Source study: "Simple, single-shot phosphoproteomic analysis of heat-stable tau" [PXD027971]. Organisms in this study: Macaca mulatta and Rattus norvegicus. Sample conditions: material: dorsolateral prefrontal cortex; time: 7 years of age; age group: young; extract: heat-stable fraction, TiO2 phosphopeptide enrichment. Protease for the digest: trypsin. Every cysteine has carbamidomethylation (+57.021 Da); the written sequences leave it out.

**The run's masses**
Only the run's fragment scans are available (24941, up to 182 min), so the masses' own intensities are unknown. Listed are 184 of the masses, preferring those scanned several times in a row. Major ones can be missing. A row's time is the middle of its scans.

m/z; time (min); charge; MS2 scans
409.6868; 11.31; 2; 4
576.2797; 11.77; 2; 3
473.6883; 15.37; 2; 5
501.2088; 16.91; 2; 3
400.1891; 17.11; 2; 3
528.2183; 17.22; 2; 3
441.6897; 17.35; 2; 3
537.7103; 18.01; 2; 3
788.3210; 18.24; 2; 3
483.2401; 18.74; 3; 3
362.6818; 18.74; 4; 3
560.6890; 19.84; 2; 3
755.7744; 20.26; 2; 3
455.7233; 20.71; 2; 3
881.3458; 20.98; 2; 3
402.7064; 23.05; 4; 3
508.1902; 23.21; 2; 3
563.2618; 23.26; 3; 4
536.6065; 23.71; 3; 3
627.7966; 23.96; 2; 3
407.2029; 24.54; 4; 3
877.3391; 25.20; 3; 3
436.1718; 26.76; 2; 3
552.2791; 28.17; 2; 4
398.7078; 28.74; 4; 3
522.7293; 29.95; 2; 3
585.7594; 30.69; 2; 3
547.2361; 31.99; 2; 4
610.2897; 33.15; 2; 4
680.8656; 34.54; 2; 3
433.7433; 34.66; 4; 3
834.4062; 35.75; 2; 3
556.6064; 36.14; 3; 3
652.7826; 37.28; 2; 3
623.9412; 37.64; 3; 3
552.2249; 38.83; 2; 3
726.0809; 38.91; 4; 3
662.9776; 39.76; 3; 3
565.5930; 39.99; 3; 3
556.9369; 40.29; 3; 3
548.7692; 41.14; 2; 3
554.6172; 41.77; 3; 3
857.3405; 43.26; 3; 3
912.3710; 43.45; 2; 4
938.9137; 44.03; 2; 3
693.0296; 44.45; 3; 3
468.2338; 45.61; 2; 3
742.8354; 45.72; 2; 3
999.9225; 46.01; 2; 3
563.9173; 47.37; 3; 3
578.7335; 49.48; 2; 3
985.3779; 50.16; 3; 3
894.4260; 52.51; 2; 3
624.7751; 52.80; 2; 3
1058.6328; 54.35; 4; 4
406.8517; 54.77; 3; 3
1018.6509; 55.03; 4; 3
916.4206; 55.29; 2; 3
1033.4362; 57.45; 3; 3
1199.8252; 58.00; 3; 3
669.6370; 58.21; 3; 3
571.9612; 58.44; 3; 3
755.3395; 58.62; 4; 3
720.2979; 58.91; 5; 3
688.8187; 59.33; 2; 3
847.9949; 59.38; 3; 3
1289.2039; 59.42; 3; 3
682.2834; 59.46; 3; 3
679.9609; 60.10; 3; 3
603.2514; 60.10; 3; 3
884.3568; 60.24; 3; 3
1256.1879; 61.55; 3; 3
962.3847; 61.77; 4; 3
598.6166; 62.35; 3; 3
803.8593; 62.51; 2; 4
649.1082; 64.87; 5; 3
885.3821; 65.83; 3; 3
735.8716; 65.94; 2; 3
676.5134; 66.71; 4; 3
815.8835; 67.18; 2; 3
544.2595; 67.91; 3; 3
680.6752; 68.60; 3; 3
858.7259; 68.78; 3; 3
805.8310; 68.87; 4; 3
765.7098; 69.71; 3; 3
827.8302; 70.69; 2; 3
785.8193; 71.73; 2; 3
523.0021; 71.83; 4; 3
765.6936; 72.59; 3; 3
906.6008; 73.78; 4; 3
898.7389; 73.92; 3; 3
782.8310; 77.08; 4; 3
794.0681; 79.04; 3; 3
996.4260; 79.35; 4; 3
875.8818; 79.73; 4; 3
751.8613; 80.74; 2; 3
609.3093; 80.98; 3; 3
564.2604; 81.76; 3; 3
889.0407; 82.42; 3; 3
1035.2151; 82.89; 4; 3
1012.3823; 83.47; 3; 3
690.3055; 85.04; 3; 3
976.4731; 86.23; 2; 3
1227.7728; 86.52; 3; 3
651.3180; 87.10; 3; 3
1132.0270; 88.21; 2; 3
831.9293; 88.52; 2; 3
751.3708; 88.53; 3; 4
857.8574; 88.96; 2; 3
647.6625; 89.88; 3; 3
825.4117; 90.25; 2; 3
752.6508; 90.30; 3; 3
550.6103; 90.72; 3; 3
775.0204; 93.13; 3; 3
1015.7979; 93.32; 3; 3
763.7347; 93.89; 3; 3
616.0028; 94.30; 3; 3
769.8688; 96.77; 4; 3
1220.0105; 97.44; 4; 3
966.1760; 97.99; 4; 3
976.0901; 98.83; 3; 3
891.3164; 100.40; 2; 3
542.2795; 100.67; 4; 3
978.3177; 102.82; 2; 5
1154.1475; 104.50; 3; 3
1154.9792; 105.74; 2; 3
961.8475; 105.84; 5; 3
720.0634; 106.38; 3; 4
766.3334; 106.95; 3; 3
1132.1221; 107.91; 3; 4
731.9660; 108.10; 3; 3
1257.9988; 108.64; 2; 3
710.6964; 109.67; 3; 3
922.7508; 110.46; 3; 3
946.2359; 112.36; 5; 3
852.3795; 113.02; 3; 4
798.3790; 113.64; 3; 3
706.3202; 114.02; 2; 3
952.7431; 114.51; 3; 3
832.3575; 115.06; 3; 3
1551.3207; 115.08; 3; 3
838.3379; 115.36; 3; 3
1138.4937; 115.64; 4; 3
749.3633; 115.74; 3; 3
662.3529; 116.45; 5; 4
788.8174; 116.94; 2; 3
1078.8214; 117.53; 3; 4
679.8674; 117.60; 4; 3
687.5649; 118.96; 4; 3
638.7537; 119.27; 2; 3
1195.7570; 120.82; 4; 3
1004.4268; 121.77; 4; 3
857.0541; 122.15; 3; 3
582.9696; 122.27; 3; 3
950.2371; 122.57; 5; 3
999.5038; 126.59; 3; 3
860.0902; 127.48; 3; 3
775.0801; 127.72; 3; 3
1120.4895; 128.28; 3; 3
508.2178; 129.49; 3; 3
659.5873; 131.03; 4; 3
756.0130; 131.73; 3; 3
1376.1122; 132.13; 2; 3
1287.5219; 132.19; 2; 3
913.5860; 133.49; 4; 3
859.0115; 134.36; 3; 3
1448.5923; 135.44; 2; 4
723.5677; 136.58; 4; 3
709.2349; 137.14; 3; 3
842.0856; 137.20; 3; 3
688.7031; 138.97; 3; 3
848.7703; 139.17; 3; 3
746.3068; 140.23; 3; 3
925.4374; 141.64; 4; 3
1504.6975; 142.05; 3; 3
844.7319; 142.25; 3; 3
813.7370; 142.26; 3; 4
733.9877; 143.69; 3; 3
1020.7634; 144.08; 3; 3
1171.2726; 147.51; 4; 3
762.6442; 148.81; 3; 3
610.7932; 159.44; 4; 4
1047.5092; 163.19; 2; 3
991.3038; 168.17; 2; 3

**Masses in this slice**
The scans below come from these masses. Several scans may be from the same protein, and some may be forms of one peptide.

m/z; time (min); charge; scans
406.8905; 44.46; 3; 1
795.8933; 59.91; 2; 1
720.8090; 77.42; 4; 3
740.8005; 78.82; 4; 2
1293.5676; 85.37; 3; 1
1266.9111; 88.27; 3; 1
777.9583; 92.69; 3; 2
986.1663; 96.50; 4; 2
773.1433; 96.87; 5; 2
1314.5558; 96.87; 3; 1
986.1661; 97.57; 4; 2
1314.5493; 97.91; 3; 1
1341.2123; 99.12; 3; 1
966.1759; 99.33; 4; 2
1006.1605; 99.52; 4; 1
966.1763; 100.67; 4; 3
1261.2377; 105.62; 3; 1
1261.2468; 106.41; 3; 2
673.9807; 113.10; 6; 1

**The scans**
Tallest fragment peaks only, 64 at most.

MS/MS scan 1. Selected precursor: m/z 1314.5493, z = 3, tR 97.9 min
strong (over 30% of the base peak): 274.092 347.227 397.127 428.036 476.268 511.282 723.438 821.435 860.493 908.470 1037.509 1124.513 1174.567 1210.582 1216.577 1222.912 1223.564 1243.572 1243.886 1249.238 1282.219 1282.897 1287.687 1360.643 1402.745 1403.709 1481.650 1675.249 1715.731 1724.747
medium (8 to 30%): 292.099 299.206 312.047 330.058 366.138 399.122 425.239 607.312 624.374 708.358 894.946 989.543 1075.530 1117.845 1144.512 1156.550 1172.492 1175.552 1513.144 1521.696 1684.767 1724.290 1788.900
Putative IDs: {"VAKPDLVHQEAVDKEES(ph)YES(ph)S(ph)GEHESLTMESLK": "possible, 40%", "VAKPDLVHQEAVDKEESY(ph)ES(ph)S(ph)GEHESLTMESLK": "unlikely, 25%", "VAKPDLVHQEAVDKEES(ph)Y(ph)ESS(ph)GEHESLTMESLK": "unlikely, 20%", "VAKPDLVHQEAVDKEES(ph)Y(ph)ES(ph)SGEHESLTMESLK": "unlikely, 10%"}
The doubt is over which residue is modified.
Protein: Microtubule-associated protein (EGK_04746, G7N8T0)
Labelled peaks, taking the likeliest candidate:
- b3+, 299.206
- y3+, 347.227
- PDLV internal, 425.239
- y4+, 476.268
- b5+, 511.282
- y5+, 607.312
- b6+, 624.374
- y6+, 708.358
- b7+, 723.438
- y7+, 821.435
- b8+, 860.493
- b16++, 894.946
- y8+, 908.470
- y9+, 1037.509
- b19-H3PO4++, 1075.530
- b19++, 1124.513
- y10-H2O+, 1156.550
- y10+, 1174.567
- b12+, 1287.687
- y12+, 1360.643
- b13+, 1402.745
- b16+, 1788.900

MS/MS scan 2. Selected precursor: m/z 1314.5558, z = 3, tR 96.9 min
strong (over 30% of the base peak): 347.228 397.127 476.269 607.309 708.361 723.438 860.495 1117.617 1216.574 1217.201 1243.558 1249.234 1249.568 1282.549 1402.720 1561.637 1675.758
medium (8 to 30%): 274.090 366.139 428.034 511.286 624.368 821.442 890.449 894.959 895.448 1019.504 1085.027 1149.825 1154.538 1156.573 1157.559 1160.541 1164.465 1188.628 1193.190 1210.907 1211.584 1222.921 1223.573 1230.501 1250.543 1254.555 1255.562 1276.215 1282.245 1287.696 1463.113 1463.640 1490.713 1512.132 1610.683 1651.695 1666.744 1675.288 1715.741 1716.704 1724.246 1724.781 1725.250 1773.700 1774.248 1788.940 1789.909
Putative IDs: {"VAKPDLVHQEAVDKEESYES(ph)S(ph)GEHES(ph)LTMESLK": "unlikely, 35%", "VAKPDLVHQEAVDKEES(ph)YES(ph)SGEHES(ph)LTMESLK": "unlikely, 20%", "VAKPDLVHQEAVDKEES(ph)YESS(ph)GEHES(ph)LTMESLK": "unlikely, 15%", "VAKPDLVHQEAVDKEESY(ph)ES(ph)SGEHES(ph)LTMESLK": "unlikely, 10%"}
The doubt is over which residue is modified.
Protein: Microtubule-associated protein (EGK_04746, G7N8T0), if the peptide is right
Labelled peaks, taking the likeliest candidate:
- y3+, 347.228
- y4+, 476.269
- b5+, 511.286
- y5+, 607.309
- b6+, 624.368
- y6+, 708.361
- b7+, 723.438
- y7+, 821.442
- b8+, 860.495
- b16++, 894.959
- y9-H3PO4+, 1019.504
- y10-H3PO4+, 1156.573
- b11+, 1188.628
- y10+, 1254.555
- y10+ isotope, 1255.562
- b12+, 1287.696
- b13+, 1402.720
- b26-H3PO4++, 1512.132
- y29++, 1773.700

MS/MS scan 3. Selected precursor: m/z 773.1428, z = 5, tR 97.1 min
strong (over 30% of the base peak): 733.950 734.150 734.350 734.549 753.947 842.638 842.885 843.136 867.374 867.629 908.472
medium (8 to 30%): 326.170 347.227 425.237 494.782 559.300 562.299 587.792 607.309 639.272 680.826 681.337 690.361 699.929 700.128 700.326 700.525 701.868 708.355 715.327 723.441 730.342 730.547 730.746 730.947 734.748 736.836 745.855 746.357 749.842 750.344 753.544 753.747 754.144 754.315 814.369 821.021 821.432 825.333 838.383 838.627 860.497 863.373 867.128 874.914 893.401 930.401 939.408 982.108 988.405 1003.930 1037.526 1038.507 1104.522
Putative IDs: {"VAKPDLVHQEAVDKEESYES(ph)S(ph)GEHESLTMESLK": "unlikely, 30%", "VAKPDLVHQEAVDKEES(ph)YESS(ph)GEHESLTMESLK": "unlikely, 25%", "VAKPDLVHQEAVDKEESY(ph)ESS(ph)GEHESLTMESLK": "unlikely, 15%", "VAKPDLVHQEAVDKEES(ph)YES(ph)SGEHESLTMESLK": "unlikely, 10%"}
The doubt is over which residue is modified.
Protein: Microtubule-associated protein (EGK_04746, G7N8T0), if the peptide is right
Labelled peaks, taking the likeliest candidate:
- PDL internal, 326.170
- y3+, 347.227
- PDLV internal, 425.237
- b9++, 494.782
- b10++, 559.300
- PDLVH internal, 562.299
- y10++, 587.792
- y5+, 607.309
- y12++, 680.826
- b13++, 701.868
- y6+, 708.355
- y13-H3PO4++, 715.327
- b7+, 723.441
- precursor-H3PO4^5, 753.544
- precursor-H3PO4^5 isotope, 753.747
- precursor-H3PO4^5 2nd isotope, 753.947
- precursor-H3PO4^5 3rd isotope, 754.144
- y7+, 821.432
- b8+, 860.497
- y8+, 908.472
- y17-H3PO4++, 988.405
- y9+, 1037.526

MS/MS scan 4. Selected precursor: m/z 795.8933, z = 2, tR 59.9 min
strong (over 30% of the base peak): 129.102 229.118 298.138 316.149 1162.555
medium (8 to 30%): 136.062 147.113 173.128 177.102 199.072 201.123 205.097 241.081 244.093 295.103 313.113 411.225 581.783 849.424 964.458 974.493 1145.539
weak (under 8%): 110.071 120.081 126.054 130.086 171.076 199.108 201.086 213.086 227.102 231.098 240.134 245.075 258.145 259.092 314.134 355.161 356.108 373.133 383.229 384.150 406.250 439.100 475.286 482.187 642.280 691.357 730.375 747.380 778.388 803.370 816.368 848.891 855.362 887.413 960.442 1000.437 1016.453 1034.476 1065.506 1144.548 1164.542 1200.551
Putative IDs: {"DLSIPTDASSEKAEK": "confident, 99%"}
Protein: Microtubule-associated protein (EGK_04746, G7N8T0)
Labelled peaks:
- y1-H2O+, 129.102
- y1-NH3+, 130.086
- y1+, 147.113
- PT internal, 199.108
- AE internal, 201.086
- a2+, 201.123
- b2+, 229.118
- y2-H2O+, 258.145
- b3-H2O+, 298.138
- PTD internal, 314.134
- b3+, 316.149
- b4-H2O+, 411.225
- y4+, 475.286
- y11++, 581.783
- y6+, 691.357
- y7+, 778.388
- y8+, 849.424
- y9+, 964.458
- y10+, 1065.506
- y11-H2O+, 1144.548
- y11-NH3+, 1145.539
- y11+, 1162.555

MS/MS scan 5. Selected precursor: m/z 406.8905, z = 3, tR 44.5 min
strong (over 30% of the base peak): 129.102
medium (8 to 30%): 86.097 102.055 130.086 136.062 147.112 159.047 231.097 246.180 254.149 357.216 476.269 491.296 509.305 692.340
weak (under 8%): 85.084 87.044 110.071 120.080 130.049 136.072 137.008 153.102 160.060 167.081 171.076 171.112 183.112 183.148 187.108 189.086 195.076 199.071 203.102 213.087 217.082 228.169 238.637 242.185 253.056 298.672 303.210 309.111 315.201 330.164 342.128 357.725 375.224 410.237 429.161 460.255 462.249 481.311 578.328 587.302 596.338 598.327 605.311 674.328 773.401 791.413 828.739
Putative IDs: {"EGIKVSETEVK": "confident, 99%"}
Protein: Microtubule-associated protein (EGK_04746, G7N8T0)
Labelled peaks:
- immonium L/I, 86.097
- a1+, 102.055
- y1-H2O+, 129.102
- y1-NH3+, 130.086
- y1+, 147.112
- GI internal, 171.112
- VS internal, 187.108
- SE-CO internal, 189.086
- SE-H2O internal, 199.071
- ET-CO internal, 203.102
- ET-H2O internal, 213.087
- SE internal, 217.082
- y2-H2O+, 228.169
- ET internal, 231.097
- y4++, 238.637
- IK internal, 242.185
- y2+, 246.180
- b6-H2O++, 298.672
- KVS internal, 315.201
- TEV internal, 330.164
- y3-H2O+, 357.216
- y3+, 375.224
- b4-H2O+, 410.237
- y8++, 460.255
- y4+, 476.269
- b5-H2O+, 509.305
- y5-H2O+, 587.302
- b6-H2O+, 596.338
- y5+, 605.311
- y6-H2O+, 674.328
- y6+, 692.340
- y7-H2O+, 773.401
- y7+, 791.413

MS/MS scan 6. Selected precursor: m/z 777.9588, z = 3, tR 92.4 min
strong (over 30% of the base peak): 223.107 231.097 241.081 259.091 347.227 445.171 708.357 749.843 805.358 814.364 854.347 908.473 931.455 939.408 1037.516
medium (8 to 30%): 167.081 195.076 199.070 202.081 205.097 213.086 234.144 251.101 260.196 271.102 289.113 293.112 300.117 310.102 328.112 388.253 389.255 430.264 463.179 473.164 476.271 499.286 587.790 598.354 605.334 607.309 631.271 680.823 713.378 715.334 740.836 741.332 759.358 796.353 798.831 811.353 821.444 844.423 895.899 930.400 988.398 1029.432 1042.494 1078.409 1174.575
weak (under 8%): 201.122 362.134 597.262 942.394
Putative IDs: {"EESYES(ph)S(ph)GEHESLTMESLK": "probable, 90%"}
Protein: Microtubule-associated protein (EGK_04746, G7N8T0)
Labelled peaks:
- a2+, 231.097
- b2-H2O+, 241.081
- b2+, 259.091
- y2+, 260.196
- b3-H2O+, 328.112
- y3+, 347.227
- TME internal, 362.134
- y4+, 476.271
- y10++, 587.790
- y5+, 607.309
- y12++, 680.823
- y6+, 708.357
- y13-H3PO4++, 715.334
- y14-H3PO4++, 798.831
- y7+, 821.444
- y8+, 908.473
- y17-H3PO4++, 988.398
- y9+, 1037.516
- y10+, 1174.575

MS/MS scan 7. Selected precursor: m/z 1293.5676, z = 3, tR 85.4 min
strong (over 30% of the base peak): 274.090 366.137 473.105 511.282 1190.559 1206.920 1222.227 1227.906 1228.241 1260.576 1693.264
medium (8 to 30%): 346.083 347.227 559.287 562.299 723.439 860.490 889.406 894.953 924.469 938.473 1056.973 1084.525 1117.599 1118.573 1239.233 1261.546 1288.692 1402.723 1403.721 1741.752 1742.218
Putative IDs: {"VAKPDLVHQEAVDKEESYES(ph)S(ph)GEHESLTM(ox)ESLK as its M+1 isotope": "likely, 65%"}
Protein: Microtubule-associated protein (EGK_04746, G7N8T0), if the peptide is right
Labelled peaks:
- y3+, 347.227
- b5+, 511.282
- PDLVH internal, 562.299
- b7+, 723.439
- b8+, 860.490
- b16++, 894.953
- y8+, 924.469
- b17++, 938.473
- b19++, 1084.525
- b10+, 1117.599
- y10+, 1190.559
- precursor-H3PO4+++, 1260.576
- b13+, 1402.723
- b13+ isotope, 1403.721

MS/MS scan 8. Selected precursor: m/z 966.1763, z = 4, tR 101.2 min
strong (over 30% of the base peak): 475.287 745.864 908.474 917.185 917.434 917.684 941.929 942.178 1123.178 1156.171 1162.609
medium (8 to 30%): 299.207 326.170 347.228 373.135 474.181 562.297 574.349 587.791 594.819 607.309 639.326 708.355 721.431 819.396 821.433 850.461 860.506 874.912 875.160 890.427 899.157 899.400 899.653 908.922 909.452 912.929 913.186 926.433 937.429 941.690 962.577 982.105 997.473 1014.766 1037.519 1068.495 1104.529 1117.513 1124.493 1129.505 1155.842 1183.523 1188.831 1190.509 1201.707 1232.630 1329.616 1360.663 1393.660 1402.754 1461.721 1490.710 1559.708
Putative IDs: {"VAKPDLVHQEAVDKEES(ph)YES(ph)SGEHESLTMESLK": "unlikely, 25%", "VAKPDLVHQEAVDKEESYES(ph)S(ph)GEHESLTMESLK": "unlikely, 20%", "VAKPDLVHQEAVDKEES(ph)YESS(ph)GEHESLTMESLK": "unlikely, 20%", "VAKPDLVHQEAVDKEESY(ph)ES(ph)SGEHESLTMESLK": "unlikely, 10%"}
The doubt is over which residue is modified.
Protein: Microtubule-associated protein (EGK_04746, G7N8T0), if the peptide is right
Labelled peaks, taking the likeliest candidate:
- b3+, 299.207
- PDL internal, 326.170
- y3+, 347.228
- PDLVH internal, 562.297
- y10++, 587.791
- b11++, 594.819
- y5+, 607.309
- y6+, 708.355
- y7+, 821.433
- b8+, 860.506
- y8+, 908.474
- precursor-H3PO4++++, 941.690
- y9+, 1037.519
- b19++, 1124.493
- y29+++, 1156.171
- y12+, 1360.663
- b13+, 1402.754

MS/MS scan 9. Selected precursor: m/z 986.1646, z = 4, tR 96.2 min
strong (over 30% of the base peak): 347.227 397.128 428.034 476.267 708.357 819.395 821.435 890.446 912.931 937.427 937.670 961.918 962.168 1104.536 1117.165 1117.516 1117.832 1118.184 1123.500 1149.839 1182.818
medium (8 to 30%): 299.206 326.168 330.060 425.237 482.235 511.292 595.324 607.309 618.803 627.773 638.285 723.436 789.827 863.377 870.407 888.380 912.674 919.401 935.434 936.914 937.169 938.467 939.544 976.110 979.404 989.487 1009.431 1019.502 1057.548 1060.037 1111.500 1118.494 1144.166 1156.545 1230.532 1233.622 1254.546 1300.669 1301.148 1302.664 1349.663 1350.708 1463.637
Putative IDs: {"VAKPDLVHQEAVDKEESYES(ph)S(ph)GEHES(ph)LTMESLK": "unlikely, 30%", "VAKPDLVHQEAVDKEESY(ph)ES(ph)SGEHES(ph)LTMESLK": "unlikely, 20%", "VAKPDLVHQEAVDKEESY(ph)ESS(ph)GEHES(ph)LTMESLK": "unlikely, 15%", "VAKPDLVHQEAVDKEES(ph)YES(ph)SGEHES(ph)LTMESLK": "unlikely, 10%"}
The doubt is over which residue is modified.
Protein: Microtubule-associated protein (EGK_04746, G7N8T0), if the peptide is right
Labelled peaks, taking the likeliest candidate:
- b3+, 299.206
- PDL internal, 326.168
- y3+, 347.227
- PDLV internal, 425.237
- y4+, 476.267
- b5+, 511.292
- y5+, 607.309
- y10++, 627.773
- y6+, 708.357
- b7+, 723.436
- y7+, 821.435
- b17++, 938.467
- y9-H3PO4+, 1019.502
- y10-H3PO4+, 1156.545
- y29+++, 1182.818
- y10+, 1254.546

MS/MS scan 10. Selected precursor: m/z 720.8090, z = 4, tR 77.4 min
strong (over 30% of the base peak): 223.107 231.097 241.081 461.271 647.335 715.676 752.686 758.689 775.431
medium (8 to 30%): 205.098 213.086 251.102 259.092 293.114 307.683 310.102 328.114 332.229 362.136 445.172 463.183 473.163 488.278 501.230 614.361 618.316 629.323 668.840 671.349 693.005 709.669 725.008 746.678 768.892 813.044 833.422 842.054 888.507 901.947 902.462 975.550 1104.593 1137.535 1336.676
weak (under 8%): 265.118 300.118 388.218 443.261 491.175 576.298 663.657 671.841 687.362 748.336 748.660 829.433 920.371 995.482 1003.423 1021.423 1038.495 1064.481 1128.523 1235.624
Putative IDs: {"EESYES(ph)SGEHESLTMESLKADEGKK": "likely, 65%", "EES(ph)YESSGEHESLTMESLKADEGKK": "unlikely, 20%", "EESYESS(ph)GEHESLTMESLKADEGKK": "unlikely, 10%"}
The doubt is over which residue is modified.
Protein: Microtubule-associated protein (EGK_04746, G7N8T0)
Labelled peaks, taking the likeliest candidate:
- SY-CO internal, 223.107
- a2+, 231.097
- b2-H2O+, 241.081
- SY internal, 251.102
- b2+, 259.092
- YE-CO internal, 265.118
- YE internal, 293.114
- b3-H2O+, 328.114
- y3+, 332.229
- TME internal, 362.136
- y7++, 388.218
- y4-H2O+, 443.261
- y4+, 461.271
- y9++, 488.278
- b4-H2O+, 491.175
- y5+, 576.298
- y11++, 618.316
- y6-H2O+, 629.323
- y6+, 647.335
- y18+++, 663.657
- y12++, 668.840
- y20+++, 748.336
- y14++, 768.892
- y7+, 775.431
- y15++, 833.422
- y8+, 888.507
- y16++, 901.947
- y9+, 975.550
- y19++, 1038.495
- y10+, 1104.593
- y21-H3PO4++, 1137.535
- y11+, 1235.624
- y12+, 1336.676

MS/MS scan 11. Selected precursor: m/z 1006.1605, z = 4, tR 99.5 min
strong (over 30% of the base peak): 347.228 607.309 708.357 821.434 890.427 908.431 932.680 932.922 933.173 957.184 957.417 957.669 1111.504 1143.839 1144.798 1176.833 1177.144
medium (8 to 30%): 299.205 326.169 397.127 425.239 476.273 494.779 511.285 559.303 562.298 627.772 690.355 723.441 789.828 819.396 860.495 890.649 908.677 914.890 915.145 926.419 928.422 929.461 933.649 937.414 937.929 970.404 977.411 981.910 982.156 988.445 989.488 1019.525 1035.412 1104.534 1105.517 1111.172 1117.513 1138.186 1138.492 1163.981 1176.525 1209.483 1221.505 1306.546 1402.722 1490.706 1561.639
Putative IDs: {"VAKPDLVHQEAVDKEES(ph)YES(ph)S(ph)GEHES(ph)LTMESLK": "possible, 40%", "VAKPDLVHQEAVDKEES(ph)Y(ph)ES(ph)SGEHES(ph)LTMESLK": "unlikely, 25%", "VAKPDLVHQEAVDKEES(ph)Y(ph)ESS(ph)GEHES(ph)LTMESLK": "unlikely, 20%", "VAKPDLVHQEAVDKEESY(ph)ES(ph)S(ph)GEHES(ph)LTMESLK": "unlikely, 5%"}
The doubt is over which residue is modified.
Protein: Microtubule-associated protein (EGK_04746, G7N8T0)
Labelled peaks, taking the likeliest candidate:
- b3+, 299.205
- PDL internal, 326.169
- y3+, 347.228
- PDLV internal, 425.239
- y4+, 476.273
- b9++, 494.779
- b5+, 511.285
- b10++, 559.303
- PDLVH internal, 562.298
- y5+, 607.309
- y10++, 627.772
- y6-H2O+, 690.355
- y6+, 708.357
- b7+, 723.441
- y7+, 821.434
- b8+, 860.495
- b17-H3PO4++, 929.461
- y8+, 988.445
- y9-H3PO4+, 1019.525
- b13+, 1402.722

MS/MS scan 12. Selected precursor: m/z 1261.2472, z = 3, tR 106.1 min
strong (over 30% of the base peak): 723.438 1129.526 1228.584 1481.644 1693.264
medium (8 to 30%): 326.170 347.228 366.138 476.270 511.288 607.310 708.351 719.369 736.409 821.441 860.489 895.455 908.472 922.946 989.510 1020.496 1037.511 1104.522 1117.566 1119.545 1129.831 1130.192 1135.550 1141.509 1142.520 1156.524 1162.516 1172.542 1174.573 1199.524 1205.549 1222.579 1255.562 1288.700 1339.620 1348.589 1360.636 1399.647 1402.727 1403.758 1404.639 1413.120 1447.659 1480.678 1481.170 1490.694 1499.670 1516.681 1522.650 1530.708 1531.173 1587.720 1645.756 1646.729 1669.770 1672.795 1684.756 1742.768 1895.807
Against scan 6, this peptide measures about 1449.87 Da heavier. Recurring here: that scan's y3+, y4+, y5+, y6+, y7+, y8+, y9+ and y10+.
Putative IDs: {"VAKPDLVHQEAVDKEESYES(ph)SGEHESLTMESLK": "possible, 55%", "VAKPDLVHQEAVDKEESYESS(ph)GEHESLTMESLK": "unlikely, 30%", "VAKPDLVHQEAVDKEES(ph)YESSGEHESLTMESLK": "unlikely, 15%"}
The doubt is over which residue is modified.
Protein: Microtubule-associated protein (EGK_04746, G7N8T0)
Labelled peaks, taking the likeliest candidate:
- PDL internal, 326.170
- y3+, 347.228
- y4+, 476.270
- b5+, 511.288
- y5+, 607.310
- y6+, 708.351
- b7+, 723.438
- y7+, 821.441
- b8+, 860.489
- y8+, 908.472
- y9-NH3+, 1020.496
- y9+, 1037.511
- y20-H3PO4++, 1141.509
- y10+, 1174.573
- precursor-H3PO4+++, 1228.584
- precursor-NH3+++, 1255.562
- y24-H3PO4++, 1348.589
- y12+, 1360.636
- b13+, 1402.727
- y13+, 1447.659
- y14-H3PO4+, 1516.681
- y30-H3PO4++, 1693.264

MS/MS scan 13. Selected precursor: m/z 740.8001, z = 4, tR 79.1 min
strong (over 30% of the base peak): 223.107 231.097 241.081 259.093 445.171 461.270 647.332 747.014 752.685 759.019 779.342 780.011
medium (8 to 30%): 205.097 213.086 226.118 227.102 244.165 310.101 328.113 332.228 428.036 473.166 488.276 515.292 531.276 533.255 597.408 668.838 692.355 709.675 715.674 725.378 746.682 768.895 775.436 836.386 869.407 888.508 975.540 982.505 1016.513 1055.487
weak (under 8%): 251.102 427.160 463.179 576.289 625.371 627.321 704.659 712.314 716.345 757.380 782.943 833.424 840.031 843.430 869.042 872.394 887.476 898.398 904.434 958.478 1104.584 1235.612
Putative IDs: {"EES(ph)YES(ph)SGEHESLTMESLKADEGKK": "unlikely, 35%", "EESYES(ph)S(ph)GEHESLTMESLKADEGKK": "unlikely, 30%", "EES(ph)YESS(ph)GEHESLTMESLKADEGKK": "unlikely, 25%"}
The doubt is over which residue is modified.
Protein: Microtubule-associated protein (EGK_04746, G7N8T0)
Labelled peaks, taking the likeliest candidate:
- a2+, 231.097
- b2-H2O+, 241.081
- b2+, 259.093
- b3-H3PO4+, 328.113
- y3+, 332.228
- y4+, 461.270
- y9++, 488.276
- y5+, 576.289
- y6+, 647.332
- y12++, 668.838
- y13++, 725.378
- y14++, 768.895
- y7+, 775.436
- y15++, 833.424
- y8+, 888.508
- y9+, 975.540
- y10+, 1104.584
- y11+, 1235.612

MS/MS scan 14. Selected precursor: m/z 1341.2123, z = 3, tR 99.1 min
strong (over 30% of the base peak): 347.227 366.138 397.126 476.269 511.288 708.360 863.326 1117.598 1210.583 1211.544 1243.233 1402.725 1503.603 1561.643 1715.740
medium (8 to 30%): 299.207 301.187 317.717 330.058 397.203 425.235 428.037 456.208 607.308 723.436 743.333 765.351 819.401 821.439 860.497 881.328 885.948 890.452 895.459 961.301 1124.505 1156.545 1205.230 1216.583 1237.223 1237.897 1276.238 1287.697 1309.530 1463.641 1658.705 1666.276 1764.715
Putative IDs: {"VAKPDLVHQEAVDKEES(ph)YES(ph)S(ph)GEHES(ph)LTMESLK": "possible, 45%", "VAKPDLVHQEAVDKEESY(ph)ES(ph)S(ph)GEHES(ph)LTMESLK": "unlikely, 20%", "VAKPDLVHQEAVDKEES(ph)Y(ph)ES(ph)SGEHES(ph)LTMESLK": "unlikely, 10%", "VAKPDLVHQEAVDKEES(ph)Y(ph)ESS(ph)GEHES(ph)LTMESLK": "unlikely, 10%"}
The doubt is over which residue is modified.
Protein: Microtubule-associated protein (EGK_04746, G7N8T0), if the peptide is right
Labelled peaks, taking the likeliest candidate:
- b3+, 299.207
- y3+, 347.227
- PDLV internal, 425.235
- y4+, 476.269
- b5+, 511.288
- y5+, 607.308
- y6+, 708.360
- b7+, 723.436
- y7+, 821.439
- b8+, 860.497
- b16-H2O++, 885.948
- y8-H3PO4+, 890.452
- b10+, 1117.598
- b19++, 1124.505
- b12+, 1287.697
- b13+, 1402.725

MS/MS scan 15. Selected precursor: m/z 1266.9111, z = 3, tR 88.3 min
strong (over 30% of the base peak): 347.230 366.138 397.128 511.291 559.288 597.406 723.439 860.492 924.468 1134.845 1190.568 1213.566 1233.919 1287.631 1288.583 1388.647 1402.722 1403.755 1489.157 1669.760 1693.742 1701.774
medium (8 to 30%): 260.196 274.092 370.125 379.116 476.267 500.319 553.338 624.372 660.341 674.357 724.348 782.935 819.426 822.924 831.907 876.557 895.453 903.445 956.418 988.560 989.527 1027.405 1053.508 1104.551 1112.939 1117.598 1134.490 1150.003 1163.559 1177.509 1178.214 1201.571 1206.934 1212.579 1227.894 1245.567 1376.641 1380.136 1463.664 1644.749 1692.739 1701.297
Putative IDs: {"VAKPDLVHQEAVDKEESYES(ph)SGEHESLTM(ox)ESLK as its M+1 isotope": "possible, 50%", "VAKPDLVHQEAVDKEES(ph)YESSGEHESLTM(ox)ESLK as its M+1 isotope": "possible, 40%", "VAKPDLVHQEAVDKEESYESS(ph)GEHESLTM(ox)ESLK as its M+1 isotope": "unlikely, 5%"}
The doubt is over which residue is modified.
Protein: Microtubule-associated protein (EGK_04746, G7N8T0)
Labelled peaks, taking the likeliest candidate:
- y2+, 260.196
- y3+, 347.230
- y4+, 476.267
- b5+, 511.291
- b6+, 624.372
- b7+, 723.439
- y6+, 724.348
- y7-H2O+, 819.426
- b8+, 860.492
- y8+, 924.468
- y17-H3PO4++, 956.418
- b9+, 988.560
- y9+, 1053.508
- b10+, 1117.598
- y10+, 1190.568
- precursor-H3PO4+++, 1233.919
- y12+, 1376.641
- b25-H3PO4++, 1388.647
- b13+, 1402.722
- y13+, 1463.664
- y26-H3PO4++, 1489.157
- y29-H2O++, 1692.739
- y30-H3PO4++, 1701.297

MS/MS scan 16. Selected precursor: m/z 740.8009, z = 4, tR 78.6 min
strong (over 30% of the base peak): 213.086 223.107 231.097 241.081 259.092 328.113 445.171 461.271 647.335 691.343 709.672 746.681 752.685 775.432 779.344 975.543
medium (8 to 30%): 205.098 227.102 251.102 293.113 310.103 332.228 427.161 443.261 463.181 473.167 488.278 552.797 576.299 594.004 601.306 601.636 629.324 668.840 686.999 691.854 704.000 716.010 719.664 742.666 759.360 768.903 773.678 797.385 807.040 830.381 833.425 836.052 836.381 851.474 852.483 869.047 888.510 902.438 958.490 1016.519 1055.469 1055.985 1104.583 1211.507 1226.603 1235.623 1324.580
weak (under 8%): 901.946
Putative IDs: {"EESYES(ph)S(ph)GEHESLTMESLKADEGKK": "unlikely, 35%", "EES(ph)YES(ph)SGEHESLTMESLKADEGKK": "unlikely, 30%", "EES(ph)YESS(ph)GEHESLTMESLKADEGKK": "unlikely, 25%"}
The doubt is over which residue is modified.
Protein: Microtubule-associated protein (EGK_04746, G7N8T0)
Labelled peaks, taking the likeliest candidate:
- a2+, 231.097
- b2-H2O+, 241.081
- b2+, 259.092
- b3-H2O+, 328.113
- y3+, 332.228
- y4-H2O+, 443.261
- y4+, 461.271
- y9++, 488.278
- y10++, 552.797
- y5+, 576.299
- y16+++, 601.636
- y6-H2O+, 629.324
- y6+, 647.335
- y12++, 668.840
- y14++, 768.903
- y7+, 775.432
- y15++, 833.425
- y8+, 888.510
- y16++, 901.946
- y9+, 975.543
- y10+, 1104.583
- y11+, 1235.623

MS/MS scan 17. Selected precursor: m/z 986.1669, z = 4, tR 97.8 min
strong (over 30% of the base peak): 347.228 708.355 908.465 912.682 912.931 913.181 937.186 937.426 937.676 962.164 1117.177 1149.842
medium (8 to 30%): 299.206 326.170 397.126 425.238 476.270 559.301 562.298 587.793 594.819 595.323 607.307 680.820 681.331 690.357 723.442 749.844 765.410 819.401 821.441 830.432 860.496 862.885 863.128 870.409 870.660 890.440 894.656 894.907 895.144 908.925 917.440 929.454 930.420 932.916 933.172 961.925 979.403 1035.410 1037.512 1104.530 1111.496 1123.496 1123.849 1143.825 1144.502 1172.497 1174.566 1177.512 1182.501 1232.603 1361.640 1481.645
Putative IDs: {"VAKPDLVHQEAVDKEES(ph)YES(ph)S(ph)GEHESLTMESLK": "possible, 40%", "VAKPDLVHQEAVDKEES(ph)Y(ph)ESS(ph)GEHESLTMESLK": "unlikely, 25%", "VAKPDLVHQEAVDKEES(ph)Y(ph)ES(ph)SGEHESLTMESLK": "unlikely, 20%", "VAKPDLVHQEAVDKEESY(ph)ES(ph)S(ph)GEHESLTMESLK": "unlikely, 15%"}
The doubt is over which residue is modified.
Protein: Microtubule-associated protein (EGK_04746, G7N8T0)
Labelled peaks, taking the likeliest candidate:
- b3+, 299.206
- PDL internal, 326.170
- y3+, 347.228
- PDLV internal, 425.238
- y4+, 476.270
- b10++, 559.301
- PDLVH internal, 562.298
- y10++, 587.793
- b11++, 594.819
- b11++ isotope, 595.323
- y5+, 607.307
- y12++, 680.820
- PDLVHQ internal, 690.357
- y6+, 708.355
- b7+, 723.442
- y7+, 821.441
- b15++, 830.432
- b8+, 860.496
- y8+, 908.465
- b17-H3PO4++, 929.454
- y9+, 1037.512
- y10+, 1174.566

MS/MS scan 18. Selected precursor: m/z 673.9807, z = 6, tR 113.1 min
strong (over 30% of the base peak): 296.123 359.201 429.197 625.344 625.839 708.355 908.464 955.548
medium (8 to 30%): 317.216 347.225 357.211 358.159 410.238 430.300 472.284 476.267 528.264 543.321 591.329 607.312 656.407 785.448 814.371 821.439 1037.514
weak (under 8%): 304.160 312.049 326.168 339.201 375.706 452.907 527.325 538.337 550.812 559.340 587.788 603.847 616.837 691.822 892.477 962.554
Putative IDs: {"EKVAKPDLVHQEAVDKEESYES(ph)SGEHESLTMESLK": "unlikely, 30%", "EKVAKPDLVHQEAVDKEES(ph)YESSGEHESLTMESLK": "unlikely, 25%", "EKVAKPDLVHQEAVDKEESYESS(ph)GEHESLTMESLK": "unlikely, 25%", "EKVAKPDLVHQEAVDKEESY(ph)ESSGEHESLTMESLK": "unlikely, 10%"}
The doubt is over which residue is modified.
Protein: Microtubule-associated protein (EGK_04746, G7N8T0)
Labelled peaks, taking the likeliest candidate:
- y5++, 304.160
- PDL internal, 326.168
- b3-H2O+, 339.201
- y3+, 347.225
- b3+, 357.211
- b7-H2O++, 375.706
- b4-H2O+, 410.238
- y4+, 476.267
- b5-H2O+, 538.337
- b10-NH3++, 550.812
- y10++, 587.788
- y5+, 607.312
- y6+, 708.355
- y7+, 821.439
- y8+, 908.464
- b9-H2O+, 962.554
- y9+, 1037.514

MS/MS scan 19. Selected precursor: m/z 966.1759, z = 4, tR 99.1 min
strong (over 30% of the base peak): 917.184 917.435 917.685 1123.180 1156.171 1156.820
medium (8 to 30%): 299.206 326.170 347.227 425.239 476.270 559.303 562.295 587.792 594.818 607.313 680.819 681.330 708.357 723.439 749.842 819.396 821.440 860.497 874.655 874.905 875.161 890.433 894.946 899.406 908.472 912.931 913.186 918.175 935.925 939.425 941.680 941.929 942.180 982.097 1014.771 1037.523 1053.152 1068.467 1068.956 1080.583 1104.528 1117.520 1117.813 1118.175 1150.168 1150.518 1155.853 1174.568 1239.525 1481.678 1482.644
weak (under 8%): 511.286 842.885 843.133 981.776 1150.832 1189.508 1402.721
Putative IDs: {"VAKPDLVHQEAVDKEESYES(ph)S(ph)GEHESLTMESLK": "unlikely, 25%", "VAKPDLVHQEAVDKEES(ph)YESS(ph)GEHESLTMESLK": "unlikely, 20%", "VAKPDLVHQEAVDKEES(ph)YES(ph)SGEHESLTMESLK": "unlikely, 20%", "VAKPDLVHQEAVDKEESY(ph)ESS(ph)GEHESLTMESLK": "unlikely, 10%"}
The doubt is over which residue is modified.
Protein: Microtubule-associated protein (EGK_04746, G7N8T0), if the peptide is right
Labelled peaks, taking the likeliest candidate:
- b3+, 299.206
- PDL internal, 326.170
- y3+, 347.227
- PDLV internal, 425.239
- y4+, 476.270
- b5+, 511.286
- b10++, 559.303
- PDLVH internal, 562.295
- y10++, 587.792
- b11++, 594.818
- y5+, 607.313
- y12++, 680.819
- y6+, 708.357
- b7+, 723.439
- y7+, 821.440
- b8+, 860.497
- b16++, 894.946
- y8+, 908.472
- precursor-H3PO4++++, 941.680
- precursor-H3PO4++++ isotope, 941.929
- precursor-H3PO4++++ 2nd isotope, 942.180
- y9+, 1037.523
- y28+++, 1117.813
- y10+, 1174.568
- b13+, 1402.721

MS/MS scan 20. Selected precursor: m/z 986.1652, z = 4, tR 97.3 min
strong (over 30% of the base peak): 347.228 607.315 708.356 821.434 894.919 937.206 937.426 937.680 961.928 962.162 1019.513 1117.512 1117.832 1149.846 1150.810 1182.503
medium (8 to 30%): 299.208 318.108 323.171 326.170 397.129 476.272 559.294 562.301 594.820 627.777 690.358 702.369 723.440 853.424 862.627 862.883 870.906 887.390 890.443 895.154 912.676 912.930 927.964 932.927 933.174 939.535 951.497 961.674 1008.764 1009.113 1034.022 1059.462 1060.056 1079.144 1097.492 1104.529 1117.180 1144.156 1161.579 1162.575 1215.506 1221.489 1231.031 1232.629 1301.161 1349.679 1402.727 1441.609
Putative IDs: {"VAKPDLVHQEAVDKEES(ph)YES(ph)SGEHES(ph)LTMESLK": "unlikely, 20%", "VAKPDLVHQEAVDKEESYES(ph)S(ph)GEHES(ph)LTMESLK": "unlikely, 15%", "VAKPDLVHQEAVDKEES(ph)YESS(ph)GEHES(ph)LTMESLK": "unlikely, 15%", "VAKPDLVHQEAVDKEES(ph)Y(ph)ESSGEHES(ph)LTMESLK": "unlikely, 10%"}
The doubt is over which residue is modified.
Protein: Microtubule-associated protein (EGK_04746, G7N8T0), if the peptide is right
Labelled peaks, taking the likeliest candidate:
- b3+, 299.208
- PDL internal, 326.170
- y3+, 347.228
- y4+, 476.272
- b10++, 559.294
- PDLVH internal, 562.301
- b11++, 594.820
- y5+, 607.315
- y10++, 627.777
- y6-H2O+, 690.358
- y6+, 708.356
- b7+, 723.440
- y7+, 821.434
- precursor-H3PO4++++, 961.674
- precursor-H3PO4++++ isotope, 961.928
- y9-H3PO4+, 1019.513
- y20-H3PO4++, 1221.489
- b22-H3PO4++, 1231.031
- b13+, 1402.727

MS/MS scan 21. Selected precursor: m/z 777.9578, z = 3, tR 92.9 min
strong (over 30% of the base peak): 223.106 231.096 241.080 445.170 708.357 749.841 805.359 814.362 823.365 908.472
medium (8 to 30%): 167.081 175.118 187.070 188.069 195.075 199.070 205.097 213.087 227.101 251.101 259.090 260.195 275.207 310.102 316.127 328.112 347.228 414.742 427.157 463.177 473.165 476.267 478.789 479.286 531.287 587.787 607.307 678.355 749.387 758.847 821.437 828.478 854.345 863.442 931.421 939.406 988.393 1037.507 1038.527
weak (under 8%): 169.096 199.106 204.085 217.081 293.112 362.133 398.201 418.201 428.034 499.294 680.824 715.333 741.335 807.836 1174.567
The same precursor as scan 6. A modification may sit on another residue here, which would move the fragments between the two sites. Shared peaks include scan 6's y5+, y6+, y7+, y8+, y9+, y10+, y10++ and y12++.
Putative IDs: {"EES(ph)YESS(ph)GEHESLTMESLK": "likely, 70%", "EESY(ph)ESS(ph)GEHESLTMESLK": "unlikely, 15%", "EES(ph)YES(ph)SGEHESLTMESLK": "unlikely, 10%"}
The doubt is over which residue is modified.
Protein: Microtubule-associated protein (EGK_04746, G7N8T0)
Labelled peaks, taking the likeliest candidate:
- a2+, 231.096
- b2-H2O+, 241.080
- b2+, 259.090
- y2+, 260.195
- b3-H3PO4+, 328.112
- y3+, 347.228
- TME internal, 362.133
- y4+, 476.267
- y10++, 587.787
- y5+, 607.307
- y12++, 680.824
- y6+, 708.357
- y13-H3PO4++, 715.333
- y14-H3PO4++, 758.847
- y14++, 807.836
- y7+, 821.437
- y15-H3PO4++, 823.365
- y8+, 908.472
- y17-H3PO4++, 988.393
- y9+, 1037.507
- y10+, 1174.567

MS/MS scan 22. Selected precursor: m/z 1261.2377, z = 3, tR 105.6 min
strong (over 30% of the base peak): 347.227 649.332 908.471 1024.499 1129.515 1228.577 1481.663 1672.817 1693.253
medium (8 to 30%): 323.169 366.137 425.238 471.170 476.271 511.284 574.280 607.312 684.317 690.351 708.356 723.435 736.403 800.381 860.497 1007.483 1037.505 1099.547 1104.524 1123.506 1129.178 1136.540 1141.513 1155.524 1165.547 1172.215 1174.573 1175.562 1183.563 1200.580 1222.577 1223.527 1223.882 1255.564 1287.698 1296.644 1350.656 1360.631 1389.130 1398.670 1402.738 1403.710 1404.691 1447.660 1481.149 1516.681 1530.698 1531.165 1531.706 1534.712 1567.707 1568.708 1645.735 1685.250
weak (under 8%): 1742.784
Against scan 6, this peptide measures about 1449.84 Da heavier. Shared peaks include that scan's y3+, y4+, y5+, y6+, y8+, y9+ and y10+.
Putative IDs: {"VAKPDLVHQEAVDKEES(ph)YESSGEHESLTMESLK": "possible, 60%", "VAKPDLVHQEAVDKEESYES(ph)SGEHESLTMESLK": "unlikely, 25%", "VAKPDLVHQEAVDKEESYESS(ph)GEHESLTMESLK": "unlikely, 10%"}
The doubt is over which residue is modified.
Protein: Microtubule-associated protein (EGK_04746, G7N8T0)
Labelled peaks, taking the likeliest candidate:
- y3+, 347.227
- PDLV internal, 425.238
- y4+, 476.271
- b5+, 511.284
- y5+, 607.312
- y6-H2O+, 690.351
- y6+, 708.356
- b7+, 723.435
- b8+, 860.497
- y8+, 908.471
- y9+, 1037.505
- y20-H3PO4++, 1141.513
- y10+, 1174.573
- precursor-H3PO4+++, 1228.577
- precursor-NH3+++, 1255.564
- b12+, 1287.698
- y12+, 1360.631
- b13+, 1402.738
- y13+, 1447.660
- b26++, 1481.149
- b26++ isotope, 1481.663
- y14-H2O+, 1516.681
- y27-H3PO4++, 1530.698
- y14+, 1534.712
- y15-H2O+, 1645.735
- y30-H3PO4++, 1693.253

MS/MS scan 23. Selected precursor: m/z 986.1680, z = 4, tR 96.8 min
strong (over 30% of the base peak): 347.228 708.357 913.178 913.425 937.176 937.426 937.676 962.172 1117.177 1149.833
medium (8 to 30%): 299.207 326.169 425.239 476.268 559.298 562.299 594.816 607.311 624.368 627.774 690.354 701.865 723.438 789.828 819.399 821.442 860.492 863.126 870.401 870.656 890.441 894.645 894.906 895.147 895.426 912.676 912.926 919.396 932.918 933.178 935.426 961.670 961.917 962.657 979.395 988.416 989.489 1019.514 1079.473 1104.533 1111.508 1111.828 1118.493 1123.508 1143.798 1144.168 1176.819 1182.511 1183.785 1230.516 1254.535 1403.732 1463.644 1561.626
Putative IDs: {"VAKPDLVHQEAVDKEES(ph)YES(ph)SGEHES(ph)LTMESLK": "unlikely, 20%", "VAKPDLVHQEAVDKEESYES(ph)S(ph)GEHES(ph)LTMESLK": "unlikely, 20%", "VAKPDLVHQEAVDKEES(ph)YESS(ph)GEHES(ph)LTMESLK": "unlikely, 15%", "VAKPDLVHQEAVDKEES(ph)Y(ph)ESSGEHES(ph)LTMESLK": "unlikely, 10%"}
The doubt is over which residue is modified.
Protein: Microtubule-associated protein (EGK_04746, G7N8T0), if the peptide is right
Labelled peaks, taking the likeliest candidate:
- b3+, 299.207
- PDL internal, 326.169
- y3+, 347.228
- PDLV internal, 425.239
- y4+, 476.268
- b10++, 559.298
- PDLVH internal, 562.299
- b11++, 594.816
- y5+, 607.311
- b6+, 624.368
- y10++, 627.774
- y6-H2O+, 690.354
- b13++, 701.865
- y6+, 708.357
- b7+, 723.438
- y7+, 821.442
- b8+, 860.492
- precursor-H3PO4++++, 961.670
- precursor-H3PO4++++ isotope, 961.917
- precursor-H3PO4++++ 2nd isotope, 962.172
- y9-H3PO4+, 1019.514
- y10+, 1254.535

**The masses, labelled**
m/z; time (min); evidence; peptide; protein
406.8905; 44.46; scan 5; EGIKVSETEVK; Microtubule-associated protein (G7N8T0)
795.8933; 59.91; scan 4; DLSIPTDASSEKAEK; Microtubule-associated protein (G7N8T0)
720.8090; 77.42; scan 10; EESYES(ph)SGEHESLTMESLKADEGKK (site uncertain); Microtubule-associated protein (G7N8T0)
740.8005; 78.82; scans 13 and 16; EESYES(ph)S(ph)GEHESLTMESLKADEGKK (site uncertain); Microtubule-associated protein (G7N8T0)
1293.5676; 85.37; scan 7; VAKPDLVHQEAVDKEESYES(ph)S(ph)GEHESLTM(ox)ESLK as its M+1 isotope (uncertain); Microtubule-associated protein (G7N8T0), if the peptide is right
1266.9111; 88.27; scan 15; VAKPDLVHQEAVDKEESYES(ph)SGEHESLTM(ox)ESLK as its M+1 isotope (site uncertain); Microtubule-associated protein (G7N8T0)
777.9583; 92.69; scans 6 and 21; EESYES(ph)S(ph)GEHESLTMESLK; Microtubule-associated protein (G7N8T0)
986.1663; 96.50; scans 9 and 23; VAKPDLVHQEAVDKEESYES(ph)S(ph)GEHES(ph)LTMESLK (only a guess); Microtubule-associated protein (G7N8T0), if the peptide is right
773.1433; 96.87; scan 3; VAKPDLVHQEAVDKEESYES(ph)S(ph)GEHESLTMESLK (only a guess); Microtubule-associated protein (G7N8T0), if the peptide is right
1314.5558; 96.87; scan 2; VAKPDLVHQEAVDKEESYES(ph)S(ph)GEHES(ph)LTMESLK (only a guess); Microtubule-associated protein (G7N8T0), if the peptide is right
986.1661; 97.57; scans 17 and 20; VAKPDLVHQEAVDKEES(ph)YES(ph)S(ph)GEHESLTMESLK (site uncertain); Microtubule-associated protein (G7N8T0)
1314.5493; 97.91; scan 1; VAKPDLVHQEAVDKEES(ph)YES(ph)S(ph)GEHESLTMESLK (site uncertain); Microtubule-associated protein (G7N8T0)
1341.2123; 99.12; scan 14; VAKPDLVHQEAVDKEES(ph)YES(ph)S(ph)GEHES(ph)LTMESLK (only a guess); Microtubule-associated protein (G7N8T0), if the peptide is right
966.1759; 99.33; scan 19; VAKPDLVHQEAVDKEESYES(ph)S(ph)GEHESLTMESLK (only a guess); Microtubule-associated protein (G7N8T0), if the peptide is right
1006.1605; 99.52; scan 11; VAKPDLVHQEAVDKEES(ph)YES(ph)S(ph)GEHES(ph)LTMESLK (site uncertain); Microtubule-associated protein (G7N8T0)
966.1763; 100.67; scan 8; VAKPDLVHQEAVDKEES(ph)YES(ph)SGEHESLTMESLK (only a guess); Microtubule-associated protein (G7N8T0), if the peptide is right
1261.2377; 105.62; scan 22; VAKPDLVHQEAVDKEES(ph)YESSGEHESLTMESLK (site uncertain); Microtubule-associated protein (G7N8T0)
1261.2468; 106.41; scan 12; VAKPDLVHQEAVDKEESYES(ph)SGEHESLTMESLK (site uncertain); Microtubule-associated protein (G7N8T0)
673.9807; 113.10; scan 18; EKVAKPDLVHQEAVDKEESYES(ph)SGEHESLTMESLK (site uncertain); Microtubule-associated protein (G7N8T0)

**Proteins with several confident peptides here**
- Scans 1, 4, 5, 6, 10, 11, 12, 13, 15, 16, 17, 18, 21 and 22: 6 peptides of Microtubule-associated protein (EGK_04746, G7N8T0). These scans cover residues 1003-1017 and 1101-1152 of its 1827 residues. Scans 2, 3, 7, 8, 9, 14, 19, 20 and 23 may belong here too.